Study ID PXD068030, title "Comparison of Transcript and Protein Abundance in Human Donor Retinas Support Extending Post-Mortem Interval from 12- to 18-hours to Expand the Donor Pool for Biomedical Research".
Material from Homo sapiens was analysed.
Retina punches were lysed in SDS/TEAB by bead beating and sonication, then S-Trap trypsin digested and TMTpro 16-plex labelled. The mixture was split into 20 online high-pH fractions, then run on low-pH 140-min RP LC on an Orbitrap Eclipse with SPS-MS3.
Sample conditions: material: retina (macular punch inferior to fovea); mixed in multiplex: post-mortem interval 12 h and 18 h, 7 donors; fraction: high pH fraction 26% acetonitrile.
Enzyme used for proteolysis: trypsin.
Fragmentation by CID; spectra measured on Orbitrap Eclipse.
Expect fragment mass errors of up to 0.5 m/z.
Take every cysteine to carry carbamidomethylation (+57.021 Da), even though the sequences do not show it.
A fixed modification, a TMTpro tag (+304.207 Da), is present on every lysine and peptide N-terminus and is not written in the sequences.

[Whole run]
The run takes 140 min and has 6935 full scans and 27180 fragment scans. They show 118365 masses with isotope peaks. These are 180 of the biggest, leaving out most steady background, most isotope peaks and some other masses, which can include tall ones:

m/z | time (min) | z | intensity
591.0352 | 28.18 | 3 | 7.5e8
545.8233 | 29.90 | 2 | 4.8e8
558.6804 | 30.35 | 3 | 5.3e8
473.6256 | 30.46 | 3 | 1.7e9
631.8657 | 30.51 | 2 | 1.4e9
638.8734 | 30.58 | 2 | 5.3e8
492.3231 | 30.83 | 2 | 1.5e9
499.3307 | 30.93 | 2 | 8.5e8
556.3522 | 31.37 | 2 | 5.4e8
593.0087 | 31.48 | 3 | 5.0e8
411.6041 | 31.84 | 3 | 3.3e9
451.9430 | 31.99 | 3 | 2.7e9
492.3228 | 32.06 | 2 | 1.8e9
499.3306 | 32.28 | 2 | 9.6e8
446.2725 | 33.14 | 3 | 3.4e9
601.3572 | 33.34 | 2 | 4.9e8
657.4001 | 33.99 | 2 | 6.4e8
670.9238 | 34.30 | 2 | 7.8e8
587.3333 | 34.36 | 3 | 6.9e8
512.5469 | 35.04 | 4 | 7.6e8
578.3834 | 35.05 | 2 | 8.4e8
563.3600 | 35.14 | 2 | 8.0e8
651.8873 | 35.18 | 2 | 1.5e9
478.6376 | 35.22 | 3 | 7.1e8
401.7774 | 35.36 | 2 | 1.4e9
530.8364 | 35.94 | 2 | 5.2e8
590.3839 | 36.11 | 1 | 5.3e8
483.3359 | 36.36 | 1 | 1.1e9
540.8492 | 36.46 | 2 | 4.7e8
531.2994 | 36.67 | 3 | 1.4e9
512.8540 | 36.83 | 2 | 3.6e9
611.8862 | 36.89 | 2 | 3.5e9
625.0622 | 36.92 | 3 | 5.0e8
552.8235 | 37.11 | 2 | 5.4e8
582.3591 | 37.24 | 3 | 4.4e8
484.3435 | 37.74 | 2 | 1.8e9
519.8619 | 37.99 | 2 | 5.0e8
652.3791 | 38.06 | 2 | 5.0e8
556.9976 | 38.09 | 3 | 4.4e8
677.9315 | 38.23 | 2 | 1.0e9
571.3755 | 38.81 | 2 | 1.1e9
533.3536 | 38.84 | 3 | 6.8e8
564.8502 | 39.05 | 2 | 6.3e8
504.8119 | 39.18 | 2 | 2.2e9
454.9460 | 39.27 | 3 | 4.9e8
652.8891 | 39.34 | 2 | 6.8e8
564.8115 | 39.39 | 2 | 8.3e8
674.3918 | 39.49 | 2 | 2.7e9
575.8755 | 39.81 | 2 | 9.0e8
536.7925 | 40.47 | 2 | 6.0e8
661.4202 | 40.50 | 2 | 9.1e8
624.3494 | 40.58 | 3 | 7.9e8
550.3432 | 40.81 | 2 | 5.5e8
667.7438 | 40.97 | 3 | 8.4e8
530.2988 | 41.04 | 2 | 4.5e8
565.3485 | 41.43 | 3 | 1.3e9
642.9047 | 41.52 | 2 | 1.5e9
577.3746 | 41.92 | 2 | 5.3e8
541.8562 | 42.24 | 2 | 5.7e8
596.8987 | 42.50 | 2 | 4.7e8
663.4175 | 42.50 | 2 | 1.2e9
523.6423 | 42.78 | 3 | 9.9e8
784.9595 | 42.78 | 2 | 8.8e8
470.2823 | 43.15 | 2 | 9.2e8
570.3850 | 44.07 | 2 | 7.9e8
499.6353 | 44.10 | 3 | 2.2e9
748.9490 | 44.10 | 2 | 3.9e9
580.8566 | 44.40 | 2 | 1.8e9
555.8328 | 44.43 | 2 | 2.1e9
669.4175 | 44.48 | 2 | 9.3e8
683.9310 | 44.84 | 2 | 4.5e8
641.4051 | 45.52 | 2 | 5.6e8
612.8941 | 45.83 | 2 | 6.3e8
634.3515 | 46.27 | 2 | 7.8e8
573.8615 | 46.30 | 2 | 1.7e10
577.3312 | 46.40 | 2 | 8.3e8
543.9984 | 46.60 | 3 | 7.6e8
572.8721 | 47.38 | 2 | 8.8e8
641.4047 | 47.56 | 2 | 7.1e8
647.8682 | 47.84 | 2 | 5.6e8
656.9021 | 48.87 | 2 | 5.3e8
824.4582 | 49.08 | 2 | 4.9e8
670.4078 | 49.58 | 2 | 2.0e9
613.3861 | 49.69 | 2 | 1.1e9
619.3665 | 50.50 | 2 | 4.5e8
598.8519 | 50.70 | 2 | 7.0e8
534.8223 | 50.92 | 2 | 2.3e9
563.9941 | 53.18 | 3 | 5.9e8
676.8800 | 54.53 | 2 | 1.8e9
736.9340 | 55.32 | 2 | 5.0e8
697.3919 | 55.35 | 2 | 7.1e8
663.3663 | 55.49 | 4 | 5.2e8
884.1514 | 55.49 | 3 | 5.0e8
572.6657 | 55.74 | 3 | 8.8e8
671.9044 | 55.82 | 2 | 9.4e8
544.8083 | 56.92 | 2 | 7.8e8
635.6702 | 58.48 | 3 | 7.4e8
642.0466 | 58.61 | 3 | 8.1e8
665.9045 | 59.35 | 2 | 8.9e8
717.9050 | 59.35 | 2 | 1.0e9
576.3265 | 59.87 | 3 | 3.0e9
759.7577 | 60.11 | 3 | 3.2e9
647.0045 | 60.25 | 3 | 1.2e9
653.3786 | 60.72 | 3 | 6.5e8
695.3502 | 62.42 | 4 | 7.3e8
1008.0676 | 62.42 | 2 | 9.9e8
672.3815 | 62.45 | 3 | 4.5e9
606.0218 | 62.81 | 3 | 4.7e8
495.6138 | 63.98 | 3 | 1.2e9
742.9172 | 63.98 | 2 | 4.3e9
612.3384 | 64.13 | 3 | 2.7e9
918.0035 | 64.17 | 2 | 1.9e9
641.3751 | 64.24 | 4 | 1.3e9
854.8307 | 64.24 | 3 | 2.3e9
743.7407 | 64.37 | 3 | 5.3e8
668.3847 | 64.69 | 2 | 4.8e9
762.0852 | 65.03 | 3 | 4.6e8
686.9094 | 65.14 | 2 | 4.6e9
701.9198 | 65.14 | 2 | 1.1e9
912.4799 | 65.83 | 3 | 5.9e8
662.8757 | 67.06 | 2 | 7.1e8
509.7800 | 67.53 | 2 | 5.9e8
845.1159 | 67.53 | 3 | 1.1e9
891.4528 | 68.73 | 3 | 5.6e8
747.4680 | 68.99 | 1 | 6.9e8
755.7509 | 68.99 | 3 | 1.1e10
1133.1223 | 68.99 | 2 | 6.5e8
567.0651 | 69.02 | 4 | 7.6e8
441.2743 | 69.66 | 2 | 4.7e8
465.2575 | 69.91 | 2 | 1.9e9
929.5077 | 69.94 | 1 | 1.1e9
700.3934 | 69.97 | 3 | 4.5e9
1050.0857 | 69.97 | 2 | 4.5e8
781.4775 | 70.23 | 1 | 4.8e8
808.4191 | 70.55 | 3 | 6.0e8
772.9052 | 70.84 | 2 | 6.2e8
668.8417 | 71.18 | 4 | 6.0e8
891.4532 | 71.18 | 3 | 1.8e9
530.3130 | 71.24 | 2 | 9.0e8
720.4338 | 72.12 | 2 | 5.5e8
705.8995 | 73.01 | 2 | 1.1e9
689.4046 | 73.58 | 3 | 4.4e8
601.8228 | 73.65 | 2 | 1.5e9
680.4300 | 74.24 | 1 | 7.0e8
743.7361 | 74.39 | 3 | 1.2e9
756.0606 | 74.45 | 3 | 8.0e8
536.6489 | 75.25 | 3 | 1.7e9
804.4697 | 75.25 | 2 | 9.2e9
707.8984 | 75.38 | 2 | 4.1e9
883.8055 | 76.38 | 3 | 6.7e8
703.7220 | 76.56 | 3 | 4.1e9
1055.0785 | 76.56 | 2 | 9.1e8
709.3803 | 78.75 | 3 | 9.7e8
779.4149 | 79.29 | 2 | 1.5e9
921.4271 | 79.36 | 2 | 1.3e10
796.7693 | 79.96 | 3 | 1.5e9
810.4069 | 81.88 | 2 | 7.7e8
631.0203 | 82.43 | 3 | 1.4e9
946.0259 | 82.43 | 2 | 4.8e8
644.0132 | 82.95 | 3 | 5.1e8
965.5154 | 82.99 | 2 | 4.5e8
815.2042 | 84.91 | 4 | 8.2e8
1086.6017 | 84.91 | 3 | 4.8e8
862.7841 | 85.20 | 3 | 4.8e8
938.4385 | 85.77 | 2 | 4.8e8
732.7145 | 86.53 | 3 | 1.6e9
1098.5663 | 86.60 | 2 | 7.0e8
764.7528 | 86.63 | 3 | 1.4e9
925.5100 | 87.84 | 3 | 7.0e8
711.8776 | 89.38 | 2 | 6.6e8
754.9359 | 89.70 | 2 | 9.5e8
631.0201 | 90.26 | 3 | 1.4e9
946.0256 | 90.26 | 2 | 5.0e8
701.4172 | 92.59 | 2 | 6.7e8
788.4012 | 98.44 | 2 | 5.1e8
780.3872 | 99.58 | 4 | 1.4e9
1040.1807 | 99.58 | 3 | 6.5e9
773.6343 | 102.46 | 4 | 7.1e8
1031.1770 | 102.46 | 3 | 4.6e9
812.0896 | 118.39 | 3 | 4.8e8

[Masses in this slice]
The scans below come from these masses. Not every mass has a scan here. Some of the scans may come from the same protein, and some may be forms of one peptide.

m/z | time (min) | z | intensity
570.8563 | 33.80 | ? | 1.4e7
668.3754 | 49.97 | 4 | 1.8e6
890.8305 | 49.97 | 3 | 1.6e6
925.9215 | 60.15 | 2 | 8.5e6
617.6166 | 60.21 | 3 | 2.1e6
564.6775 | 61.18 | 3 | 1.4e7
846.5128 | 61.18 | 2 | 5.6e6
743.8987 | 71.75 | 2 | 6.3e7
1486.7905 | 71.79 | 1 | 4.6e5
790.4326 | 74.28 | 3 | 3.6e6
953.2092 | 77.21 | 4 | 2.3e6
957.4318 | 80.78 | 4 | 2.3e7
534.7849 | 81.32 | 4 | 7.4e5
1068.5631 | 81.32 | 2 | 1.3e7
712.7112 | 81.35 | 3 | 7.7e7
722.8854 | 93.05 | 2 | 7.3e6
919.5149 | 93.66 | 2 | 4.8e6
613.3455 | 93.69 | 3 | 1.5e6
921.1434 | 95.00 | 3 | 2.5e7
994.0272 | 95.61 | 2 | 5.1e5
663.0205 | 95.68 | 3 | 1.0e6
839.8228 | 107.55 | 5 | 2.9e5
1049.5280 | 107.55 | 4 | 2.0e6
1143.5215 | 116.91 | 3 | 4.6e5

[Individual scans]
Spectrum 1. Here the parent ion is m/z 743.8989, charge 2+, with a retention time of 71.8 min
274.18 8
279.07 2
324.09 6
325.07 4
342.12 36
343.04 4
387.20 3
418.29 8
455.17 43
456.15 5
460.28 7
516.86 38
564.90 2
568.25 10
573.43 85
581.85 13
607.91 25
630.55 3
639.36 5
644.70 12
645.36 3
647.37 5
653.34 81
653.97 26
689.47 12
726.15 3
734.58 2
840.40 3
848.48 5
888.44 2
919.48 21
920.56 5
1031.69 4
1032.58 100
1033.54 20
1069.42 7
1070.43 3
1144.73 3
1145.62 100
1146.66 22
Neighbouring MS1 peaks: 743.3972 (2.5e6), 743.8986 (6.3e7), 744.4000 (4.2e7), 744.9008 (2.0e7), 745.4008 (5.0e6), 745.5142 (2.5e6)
Best candidate: ITQSNAILCY, 99%
Annotated peaks: 342.12 = y(2) +CY, 455.17 = y(3) +L, 568.25 = y(4) +I, 639.36 = y(5) +A, 840.40 = y(7) +SN, 1069.42 = y(9) +TQ, 418.29 = b(1) +I, 647.37 = b(3) +TQ, 848.48 = b(5) +SN, 919.48 = b(6) +A, 1032.58 = b(7) +I, 1145.62 = b(8) +L, 324.09 = y(2)-H2O, 456.15 = y(3) M+1, 920.56 = b(6) M+1, 1033.54 = b(7) M+1, 1070.43 = y(9) M+1, 1146.66 = b(8) M+1

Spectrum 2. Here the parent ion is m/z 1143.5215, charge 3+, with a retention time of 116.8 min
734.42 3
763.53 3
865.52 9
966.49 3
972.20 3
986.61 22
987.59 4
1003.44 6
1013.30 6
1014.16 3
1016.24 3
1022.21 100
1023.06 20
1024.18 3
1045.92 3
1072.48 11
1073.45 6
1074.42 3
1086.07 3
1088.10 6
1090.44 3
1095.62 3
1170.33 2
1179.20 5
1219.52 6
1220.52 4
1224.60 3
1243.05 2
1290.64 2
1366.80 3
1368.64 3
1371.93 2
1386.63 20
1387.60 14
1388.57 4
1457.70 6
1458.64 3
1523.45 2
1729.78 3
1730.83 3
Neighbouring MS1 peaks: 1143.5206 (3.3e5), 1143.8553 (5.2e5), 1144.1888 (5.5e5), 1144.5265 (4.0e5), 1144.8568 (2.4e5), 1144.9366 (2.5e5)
Best candidate: GFSQEELETCMINQAPGCPDYSILSFM, 60% / none of these, 40%
Annotated peaks: 1072.48 = y(9), 1386.63 = y(12) +PGC, 1095.62 = b(7), 1224.60 = b(8) +E, 1729.78 = b(12), 865.52 = b(12)^2+, 986.61 = b(14)^2+ +NQ, 1022.21 = b(15)^2+ +A, 1179.20 = b(18)^2+ +PGC, 1366.80 = b(21)^2+ +PDY, 1523.45 = b(24)^2+ +SIL, 1368.64 = y(12)-H2O, 1073.45 = y(9) M+1, 1387.60 = y(12) M+1, 1730.83 = b(12) M+1

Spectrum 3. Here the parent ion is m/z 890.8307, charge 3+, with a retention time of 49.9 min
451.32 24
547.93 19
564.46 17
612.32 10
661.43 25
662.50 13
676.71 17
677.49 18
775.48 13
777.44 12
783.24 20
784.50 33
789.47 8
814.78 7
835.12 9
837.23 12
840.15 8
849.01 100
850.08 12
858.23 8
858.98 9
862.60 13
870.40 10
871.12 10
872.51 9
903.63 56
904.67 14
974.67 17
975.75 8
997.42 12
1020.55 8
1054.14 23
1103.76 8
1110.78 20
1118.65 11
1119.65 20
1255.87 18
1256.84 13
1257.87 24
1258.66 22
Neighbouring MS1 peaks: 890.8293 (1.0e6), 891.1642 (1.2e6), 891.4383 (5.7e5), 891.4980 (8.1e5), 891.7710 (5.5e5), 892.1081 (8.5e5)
Best candidate: KNQDEESQEAPELLK, 99%
Annotated peaks: 451.32 = y(1) +K, 564.46 = y(2) +L, 677.49 = y(3) +L, 903.63 = y(5) +PE, 974.67 = y(6) +A, 1103.76 = y(7) +E, 547.93 = b(4)^2+, 612.32 = b(5)^2+ +E, 784.50 = b(8)^2+ +ESQ, 849.01 = b(9)^2+ +E, 997.42 = b(12)^2+ +APE, 1054.14 = b(13)^2+ +L, 1110.78 = b(14)^2+ +L, 775.48 = b(8)-H2O^2+, 840.15 = b(9)-H2O^2+, 904.67 = y(5) M+1, 975.75 = y(6) M+1

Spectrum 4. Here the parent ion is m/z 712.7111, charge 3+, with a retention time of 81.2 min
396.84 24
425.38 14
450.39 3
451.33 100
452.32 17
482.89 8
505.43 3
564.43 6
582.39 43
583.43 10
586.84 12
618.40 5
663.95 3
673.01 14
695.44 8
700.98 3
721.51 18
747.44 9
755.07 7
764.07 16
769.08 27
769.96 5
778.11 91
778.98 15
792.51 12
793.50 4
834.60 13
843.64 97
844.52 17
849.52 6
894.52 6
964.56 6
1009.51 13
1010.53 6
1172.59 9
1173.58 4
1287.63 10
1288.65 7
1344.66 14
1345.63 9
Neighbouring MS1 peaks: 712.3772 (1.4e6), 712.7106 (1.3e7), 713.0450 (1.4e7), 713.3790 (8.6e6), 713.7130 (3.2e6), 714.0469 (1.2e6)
Best candidate: VDVEFDYDGPLMK, 99%
Annotated peaks: 451.33 = y(1) +K, 582.39 = y(2) +M, 695.44 = y(3) +L, 792.51 = y(4) +P, 396.84 = y(4)^2+, 849.52 = y(5) +G, 425.38 = y(5)^2+, 964.56 = y(6) +D, 482.89 = y(6)^2+, 618.40 = b(3) +VDV, 747.44 = b(4) +E, 894.52 = b(5) +F, 1009.51 = b(6) +D, 505.43 = b(6)^2+, 1172.59 = b(7) +Y, 586.84 = b(7)^2+, 1287.63 = b(8) +D, 1344.66 = b(9) +G, 673.01 = b(9)^2+, 721.51 = b(10)^2+ +P, 778.11 = b(11)^2+ +L, 843.64 = b(12)^2+ +M, 663.95 = b(9)-H2O^2+, 769.08 = b(11)-H2O^2+, 834.60 = b(12)-H2O^2+, 452.32 = y(1) M+1, 583.43 = y(2) M+1, 793.50 = y(4) M+1, 1010.53 = b(6) M+1, 1173.58 = b(7) M+1, 1288.65 = b(8) M+1, 1345.63 = b(9) M+1

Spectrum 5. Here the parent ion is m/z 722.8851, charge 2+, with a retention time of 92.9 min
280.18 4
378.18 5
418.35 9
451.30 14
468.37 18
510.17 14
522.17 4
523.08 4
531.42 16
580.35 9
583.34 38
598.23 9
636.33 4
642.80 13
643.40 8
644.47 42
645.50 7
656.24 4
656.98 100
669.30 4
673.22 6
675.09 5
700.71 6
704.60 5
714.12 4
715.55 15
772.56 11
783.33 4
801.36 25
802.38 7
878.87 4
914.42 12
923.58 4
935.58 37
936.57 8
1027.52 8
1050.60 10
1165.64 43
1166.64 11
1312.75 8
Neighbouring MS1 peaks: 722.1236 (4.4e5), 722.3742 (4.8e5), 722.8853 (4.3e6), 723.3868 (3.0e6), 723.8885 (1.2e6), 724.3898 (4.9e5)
Best candidate: LLLAGYDDFN, 99%
Annotated peaks: 280.18 = y(2) +FN, 510.17 = y(4) +DD, 673.22 = y(5) +Y, 801.36 = y(7) +AG, 914.42 = y(8) +L, 1027.52 = y(9) +L, 418.35 = b(1) +L, 531.42 = b(2) +L, 644.47 = b(3) +L, 715.55 = b(4) +A, 772.56 = b(5) +G, 935.58 = b(6) +Y, 1050.60 = b(7) +D, 1165.64 = b(8) +D, 1312.75 = b(9) +F, 378.18 = y(3)-NH3, 656.24 = y(5)-NH3, 783.33 = y(7)-H2O, 714.12 = precursor-H2O^2+, 645.50 = b(3) M+1, 802.38 = y(7) M+1, 936.57 = b(6) M+1, 1166.64 = b(8) M+1

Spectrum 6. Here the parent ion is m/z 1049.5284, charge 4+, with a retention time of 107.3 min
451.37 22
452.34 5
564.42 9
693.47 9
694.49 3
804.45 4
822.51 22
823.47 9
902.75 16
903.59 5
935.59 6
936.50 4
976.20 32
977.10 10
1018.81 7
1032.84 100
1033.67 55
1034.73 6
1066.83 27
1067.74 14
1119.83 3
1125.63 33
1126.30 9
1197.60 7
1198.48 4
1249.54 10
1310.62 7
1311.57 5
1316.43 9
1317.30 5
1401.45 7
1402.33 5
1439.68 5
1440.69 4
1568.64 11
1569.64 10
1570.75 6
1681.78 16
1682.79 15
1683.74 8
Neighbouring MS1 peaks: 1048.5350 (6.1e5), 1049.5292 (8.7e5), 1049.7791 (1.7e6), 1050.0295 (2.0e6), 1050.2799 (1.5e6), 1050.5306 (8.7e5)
Best candidate: LCSEMEELAEHGIFLPPNMQGLTDDQIEELK, 90%
Annotated peaks: 451.37 = y(1) +K, 564.42 = y(2) +L, 693.47 = y(3) +E, 822.51 = y(4) +E, 935.59 = y(5) +I, 1066.83 = y(16)^2+, 902.75 = b(13)^2+, 976.20 = b(14)^2+ +F, 1032.84 = b(15)^2+ +L, 1316.43 = b(20)^2+, 1401.45 = b(22)^2+ +GL, 804.45 = y(4)-H2O, 452.34 = y(1) M+1, 694.49 = y(3) M+1, 823.47 = y(4) M+1, 936.50 = y(5) M+1

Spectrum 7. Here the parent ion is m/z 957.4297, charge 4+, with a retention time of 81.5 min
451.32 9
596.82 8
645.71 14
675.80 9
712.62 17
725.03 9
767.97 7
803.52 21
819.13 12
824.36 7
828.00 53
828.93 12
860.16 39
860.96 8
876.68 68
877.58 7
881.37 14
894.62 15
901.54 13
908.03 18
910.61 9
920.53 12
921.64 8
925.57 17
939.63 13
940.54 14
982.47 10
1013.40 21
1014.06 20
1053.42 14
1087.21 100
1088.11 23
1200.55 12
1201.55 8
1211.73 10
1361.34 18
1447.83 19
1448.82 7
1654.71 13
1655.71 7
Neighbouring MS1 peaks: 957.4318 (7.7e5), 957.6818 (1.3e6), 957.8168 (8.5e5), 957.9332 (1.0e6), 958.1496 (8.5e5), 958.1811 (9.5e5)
Best candidate: QTFTGHESDINAICFFPN(+0.98)GNAFATGSDDATCR, 70% / QTFTGHESDINAICFFPNGN(+0.98)AFATGSDDATCR, 10% / none of these, 20%
Annotated peaks (first sequence): 824.36 = y(7), 881.37 = y(8) +G, 982.47 = y(9) +T, 1053.42 = y(10) +A, 1200.55 = y(11) +F, 1654.71 = y(16), 828.00 = y(16)^2+, 901.54 = y(17)^2+ +F, 596.82 = b(8)^2+, 767.97 = b(11)^2+ +DIN, 803.52 = b(12)^2+ +A, 860.16 = b(13)^2+ +I, 1013.40 = b(15)^2+ +CF, 1087.21 = b(16)^2+ +F, 1201.55 = y(11) M+1, 1655.71 = y(16) M+1

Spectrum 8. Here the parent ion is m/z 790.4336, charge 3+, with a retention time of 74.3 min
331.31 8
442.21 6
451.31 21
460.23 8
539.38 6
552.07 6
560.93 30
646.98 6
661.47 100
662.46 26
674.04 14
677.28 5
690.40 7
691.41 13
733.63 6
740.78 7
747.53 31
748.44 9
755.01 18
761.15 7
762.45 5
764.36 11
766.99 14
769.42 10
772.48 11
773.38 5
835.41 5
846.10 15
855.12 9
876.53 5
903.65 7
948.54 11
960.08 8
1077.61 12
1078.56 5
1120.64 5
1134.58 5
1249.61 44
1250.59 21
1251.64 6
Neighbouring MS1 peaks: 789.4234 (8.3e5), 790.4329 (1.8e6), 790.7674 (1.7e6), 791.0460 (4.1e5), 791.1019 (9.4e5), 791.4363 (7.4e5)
Best candidate: NTDLSLEGDPFSQPIK, 99%
Annotated peaks: 451.31 = y(1) +K, 661.47 = y(3) +PI, 331.31 = y(3)^2+, 876.53 = y(5) +SQ, 1120.64 = y(7) +PF, 560.93 = y(7)^2+, 646.98 = y(9)^2+ +GD, 835.41 = b(5), 948.54 = b(6) +L, 1077.61 = b(7) +E, 1134.58 = b(8) +G, 1249.61 = b(9) +D, 674.04 = b(10)^2+ +P, 747.53 = b(11)^2+ +F, 855.12 = b(13)^2+ +SQ, 903.65 = b(14)^2+ +P, 960.08 = b(15)^2+ +I, 772.48 = y(4)-NH3, 846.10 = b(13)-H2O^2+, 662.46 = y(3) M+1, 773.38 = y(4)-NH3 M+1, 1078.56 = b(7) M+1, 1250.59 = b(9) M+1

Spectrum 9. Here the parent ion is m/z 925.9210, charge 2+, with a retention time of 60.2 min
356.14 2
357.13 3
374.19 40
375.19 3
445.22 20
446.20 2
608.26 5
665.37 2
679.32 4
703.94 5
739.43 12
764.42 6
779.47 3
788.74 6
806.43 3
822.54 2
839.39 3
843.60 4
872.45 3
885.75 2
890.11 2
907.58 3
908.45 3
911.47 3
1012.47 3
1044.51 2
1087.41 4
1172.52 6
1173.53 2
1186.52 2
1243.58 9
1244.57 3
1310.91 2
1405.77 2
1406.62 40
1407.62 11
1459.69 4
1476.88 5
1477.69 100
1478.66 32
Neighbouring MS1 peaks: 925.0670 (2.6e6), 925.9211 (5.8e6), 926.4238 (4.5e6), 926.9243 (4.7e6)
Best candidate: SSWVM(+15.99)TCAYAPSGN, 99%
Annotated peaks: 374.19 = y(4), 445.22 = y(5) +A, 608.26 = y(6) +Y, 679.32 = y(7) +A, 839.39 = y(8) +C, 1087.41 = y(10) +M(+15.99)T, 1186.52 = y(11) +V, 665.37 = b(3) +SSW, 764.42 = b(4) +V, 911.47 = b(5) +M(+15.99), 1012.47 = b(6) +T, 1172.52 = b(7) +C, 1243.58 = b(8) +A, 1406.62 = b(9) +Y, 1477.69 = b(10) +A, 356.14 = y(4)-H2O, 357.13 = y(4)-NH3, 375.19 = y(4) M+1, 446.20 = y(5) M+1, 1173.53 = b(7) M+1, 1244.57 = b(8) M+1, 1407.62 = b(9) M+1, 1478.66 = b(10) M+1

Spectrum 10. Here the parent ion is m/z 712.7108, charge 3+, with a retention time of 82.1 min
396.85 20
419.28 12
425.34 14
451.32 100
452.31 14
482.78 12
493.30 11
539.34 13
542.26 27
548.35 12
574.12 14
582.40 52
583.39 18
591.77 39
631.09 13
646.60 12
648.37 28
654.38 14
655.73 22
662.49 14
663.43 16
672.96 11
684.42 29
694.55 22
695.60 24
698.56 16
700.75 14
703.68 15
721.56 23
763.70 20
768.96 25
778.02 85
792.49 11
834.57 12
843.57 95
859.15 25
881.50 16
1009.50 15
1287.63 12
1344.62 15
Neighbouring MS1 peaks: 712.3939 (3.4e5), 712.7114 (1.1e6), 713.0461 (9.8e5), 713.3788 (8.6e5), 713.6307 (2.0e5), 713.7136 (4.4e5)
Same precursor as scan 4. Shared peaks include that scan's b(11)^2+, b(12)^2+, y(1), y(2), y(4), y(4)^2+, y(5)^2+ and y(6)^2+.
Best candidate: VDVEFDYDGPLMK, 99%
Annotated peaks: 451.32 = y(1) +K, 582.40 = y(2) +M, 792.49 = y(4) +PL, 396.85 = y(4)^2+, 425.34 = y(5)^2+ +G, 482.78 = y(6)^2+ +D, 695.60 = y(9)^2+ +FDY, 1009.50 = b(6), 1287.63 = b(8) +YD, 1344.62 = b(9) +G, 672.96 = b(9)^2+, 721.56 = b(10)^2+ +P, 778.02 = b(11)^2+ +L, 843.57 = b(12)^2+ +M, 768.96 = b(11)-H2O^2+, 834.57 = b(12)-H2O^2+, 452.31 = y(1) M+1, 583.39 = y(2) M+1

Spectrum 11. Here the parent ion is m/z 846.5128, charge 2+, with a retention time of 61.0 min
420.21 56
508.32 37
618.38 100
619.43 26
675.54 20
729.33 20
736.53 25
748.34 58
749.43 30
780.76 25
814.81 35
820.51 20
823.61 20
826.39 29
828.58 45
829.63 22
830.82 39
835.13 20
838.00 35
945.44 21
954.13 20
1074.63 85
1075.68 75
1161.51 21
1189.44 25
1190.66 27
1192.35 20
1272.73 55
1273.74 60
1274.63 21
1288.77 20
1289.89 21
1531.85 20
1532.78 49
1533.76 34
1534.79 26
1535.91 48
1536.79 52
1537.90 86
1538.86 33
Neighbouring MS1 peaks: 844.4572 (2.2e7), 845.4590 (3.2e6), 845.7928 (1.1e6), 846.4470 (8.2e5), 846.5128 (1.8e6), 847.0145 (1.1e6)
Best candidate: DPVLQVEVGK, 90%
Annotated peaks: 508.32 = y(2) +GK, 736.53 = y(4) +EV, 1272.73 = y(9), 420.21 = b(1) +D, 729.33 = b(4) +PVL, 945.44 = y(6)-H2O

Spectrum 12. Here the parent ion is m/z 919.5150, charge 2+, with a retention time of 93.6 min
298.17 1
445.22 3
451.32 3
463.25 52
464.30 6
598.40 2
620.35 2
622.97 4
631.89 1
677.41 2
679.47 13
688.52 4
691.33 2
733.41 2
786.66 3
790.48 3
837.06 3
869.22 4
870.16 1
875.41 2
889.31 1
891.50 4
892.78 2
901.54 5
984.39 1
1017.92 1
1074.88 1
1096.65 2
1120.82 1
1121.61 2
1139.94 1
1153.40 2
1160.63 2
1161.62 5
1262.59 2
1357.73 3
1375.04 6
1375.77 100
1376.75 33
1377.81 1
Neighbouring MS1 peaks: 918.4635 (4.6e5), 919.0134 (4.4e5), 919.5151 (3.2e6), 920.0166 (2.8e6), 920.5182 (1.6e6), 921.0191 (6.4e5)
Best candidate: LATQSNEITIPVTF, 90%
Annotated peaks: 463.25 = y(4), 677.41 = y(6) +TI, 790.48 = y(7) +I, 1161.62 = b(8), 1375.77 = b(10) +TI, 445.22 = y(4)-H2O, 1357.73 = b(10)-H2O, 891.50 = a(6), 464.30 = y(4) M+1, 1376.75 = b(10) M+1

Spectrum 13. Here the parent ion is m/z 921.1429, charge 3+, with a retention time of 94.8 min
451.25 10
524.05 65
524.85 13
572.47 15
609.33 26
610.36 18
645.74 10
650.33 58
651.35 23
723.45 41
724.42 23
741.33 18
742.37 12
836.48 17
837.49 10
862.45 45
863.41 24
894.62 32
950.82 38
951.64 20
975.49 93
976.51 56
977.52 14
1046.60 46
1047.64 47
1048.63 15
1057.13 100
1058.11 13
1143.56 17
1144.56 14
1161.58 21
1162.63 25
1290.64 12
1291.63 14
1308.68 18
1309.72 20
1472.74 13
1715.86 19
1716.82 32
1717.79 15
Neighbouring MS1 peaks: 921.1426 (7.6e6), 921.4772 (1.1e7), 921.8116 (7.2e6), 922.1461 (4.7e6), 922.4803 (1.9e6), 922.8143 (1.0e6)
Best candidate: TEDPDLPAFYFDPLINPISHR, 99%
Annotated peaks: 609.33 = y(5), 723.45 = y(6) +N, 836.48 = y(7) +I, 1046.60 = y(9) +PL, 524.05 = y(9)^2+, 1161.58 = y(10) +D, 1308.68 = y(11) +F, 950.82 = y(16)^2+, 650.33 = b(3) +TED, 862.45 = b(5) +PD, 975.49 = b(6) +L, 1143.56 = b(8) +PA, 1290.64 = b(9) +F, 1715.86 = b(12) +YFD, 1291.63 = y(11)-NH3, 1047.64 = y(18)-H2O^2+, 572.47 = y(10)-H2O^2+ or b(8)^2+, 651.35 = b(3) M+1, 724.42 = y(6) M+1, 837.49 = y(7) M+1, 863.41 = b(5) M+1, 976.51 = b(6) M+1, 1144.56 = b(8) M+1

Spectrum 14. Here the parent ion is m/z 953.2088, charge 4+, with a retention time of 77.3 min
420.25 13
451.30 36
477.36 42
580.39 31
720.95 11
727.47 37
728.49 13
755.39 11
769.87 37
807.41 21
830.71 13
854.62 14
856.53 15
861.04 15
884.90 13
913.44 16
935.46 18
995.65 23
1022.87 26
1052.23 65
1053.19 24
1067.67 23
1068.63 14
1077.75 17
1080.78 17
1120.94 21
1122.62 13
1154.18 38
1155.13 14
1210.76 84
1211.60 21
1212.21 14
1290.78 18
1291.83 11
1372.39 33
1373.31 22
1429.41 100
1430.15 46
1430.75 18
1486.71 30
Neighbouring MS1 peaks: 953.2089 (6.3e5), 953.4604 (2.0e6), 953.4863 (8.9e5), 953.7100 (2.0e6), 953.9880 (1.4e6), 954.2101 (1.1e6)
Best candidate: VDILENQTMDNHM(+15.99)QLGM(+15.99)ICYNPEFEK, 50% / VDILENQTM(+15.99)DNHMQLGM(+15.99)ICYNPEFEK, 45%
Annotated peaks (first sequence): 451.30 = y(1) +K, 580.39 = y(2) +E, 727.47 = y(3) +F, 856.53 = y(4) +E, 477.36 = y(5)^2+ +P, 1067.67 = y(6) +N, 854.62 = y(11)^2+, 1022.87 = y(22)^3+, 995.65 = b(14)^2+, 1052.23 = b(15)^2+ +L, 1080.78 = b(16)^2+ +G, 1154.18 = b(17)^2+ +M(+15.99), 1210.76 = b(18)^2+ +I, 1290.78 = b(19)^2+ +C, 1372.39 = b(20)^2+ +Y, 1429.41 = b(21)^2+ +N, 1486.71 = y(9)-NH3, 935.46 = y(5)-H2O or y(20)-H2O^3+, 728.49 = y(3) M+1, 1068.63 = y(6) M+1

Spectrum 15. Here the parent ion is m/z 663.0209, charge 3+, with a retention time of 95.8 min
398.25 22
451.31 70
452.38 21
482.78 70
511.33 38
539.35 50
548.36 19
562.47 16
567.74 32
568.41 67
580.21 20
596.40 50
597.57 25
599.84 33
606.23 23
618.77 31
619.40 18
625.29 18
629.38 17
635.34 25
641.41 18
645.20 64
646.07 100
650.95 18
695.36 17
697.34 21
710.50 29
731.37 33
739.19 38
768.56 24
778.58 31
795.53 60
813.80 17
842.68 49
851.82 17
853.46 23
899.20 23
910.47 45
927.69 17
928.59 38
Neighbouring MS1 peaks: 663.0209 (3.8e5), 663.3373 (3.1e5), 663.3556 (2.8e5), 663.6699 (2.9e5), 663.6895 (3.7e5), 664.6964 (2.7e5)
Best candidate: TDMIQALGGVEGILEH, 90%
Annotated peaks: 398.25 = y(3) +LEH, 511.33 = y(4) +I, 568.41 = y(5) +G, 697.34 = y(6) +E, 853.46 = y(8) +GV, 910.47 = y(9) +G, 567.74 = b(8)^2+, 596.40 = b(9)^2+ +G, 646.07 = b(10)^2+ +V, 710.50 = b(11)^2+ +E, 739.19 = b(12)^2+ +G, 795.53 = b(13)^2+ +I

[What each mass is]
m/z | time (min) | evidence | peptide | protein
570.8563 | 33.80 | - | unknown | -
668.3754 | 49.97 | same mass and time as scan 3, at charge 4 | KNQDEESQEAPELLK | ABCF1
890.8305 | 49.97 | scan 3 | KNQDEESQEAPELLK | ABCF1
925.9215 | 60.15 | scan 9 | SSWVM(+15.99)TCAYAPSGN | GNB1 (or a close relative)
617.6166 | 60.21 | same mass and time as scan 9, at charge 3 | SSWVM(+15.99)TCAYAPSGN | GNB1 (or a close relative)
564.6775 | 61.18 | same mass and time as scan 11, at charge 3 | DPVLQVEVGK | BBS9
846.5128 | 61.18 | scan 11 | DPVLQVEVGK | BBS9
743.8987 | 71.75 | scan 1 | ITQSNAILCY | GSTM1 (or a close relative)
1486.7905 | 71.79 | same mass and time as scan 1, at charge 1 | ITQSNAILCY | GSTM1 (or a close relative)
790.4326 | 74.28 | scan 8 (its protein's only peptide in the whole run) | NTDLSLEGDPFSQPIK | SCYL3 (rests on one peptide)
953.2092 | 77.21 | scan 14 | VDILENQTMDNHM(+15.99)QLGM(+15.99)ICYNPEFEK (site uncertain) | GSTM1
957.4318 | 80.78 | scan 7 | QTFTGHESDINAICFFPN(+0.98)GNAFATGSDDATCR (site uncertain) | GNB1
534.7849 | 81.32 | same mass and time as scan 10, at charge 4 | VDVEFDYDGPLMK | ABAT
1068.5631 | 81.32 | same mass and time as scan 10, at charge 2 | VDVEFDYDGPLMK | ABAT
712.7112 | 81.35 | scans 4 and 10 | VDVEFDYDGPLMK | ABAT
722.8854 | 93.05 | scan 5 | LLLAGYDDFN | GNB1 (or a close relative)
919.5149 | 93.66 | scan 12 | LATQSNEITIPVTF | HSPB1
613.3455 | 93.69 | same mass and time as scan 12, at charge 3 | LATQSNEITIPVTF | HSPB1
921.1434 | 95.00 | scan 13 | TEDPDLPAFYFDPLINPISHR | PRPF8
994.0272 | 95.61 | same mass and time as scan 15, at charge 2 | TDMIQALGGVEGILEH | PRPF8
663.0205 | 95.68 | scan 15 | TDMIQALGGVEGILEH | PRPF8
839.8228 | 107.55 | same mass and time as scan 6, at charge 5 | LCSEMEELAEHGIFLPPNMQGLTDDQIEELK | CFAP298
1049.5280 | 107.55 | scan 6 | LCSEMEELAEHGIFLPPNMQGLTDDQIEELK | CFAP298
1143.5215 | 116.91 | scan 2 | GFSQEELETCMINQAPGCPDYSILSFM (uncertain) | ABAT, if the peptide is right

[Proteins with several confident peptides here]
- Scans 1 and 14: 2 peptides of Glutathione S-transferase Mu 1 (GSTM1, P09488). These scans cover residues 70-79 and 97-122 of its 218 residues. 1 of the peptides could also come from a close relative.
- Scans 5, 7 and 9: 3 peptides of Guanine nucleotide-binding protein G(I)/G(S)/G(T) subunit beta-1 (GNB1, P62873). These scans cover residues 97-110, 220-251 and 284-293 of its 340 residues. 2 of the peptides could also come from a close relative.
- Scans 13 and 15: 2 peptides of Pre-mRNA-processing-splicing factor 8 (PRPF8, Q6P2Q9). These scans cover residues 342-362 and 1472-1487 of its 2335 residues.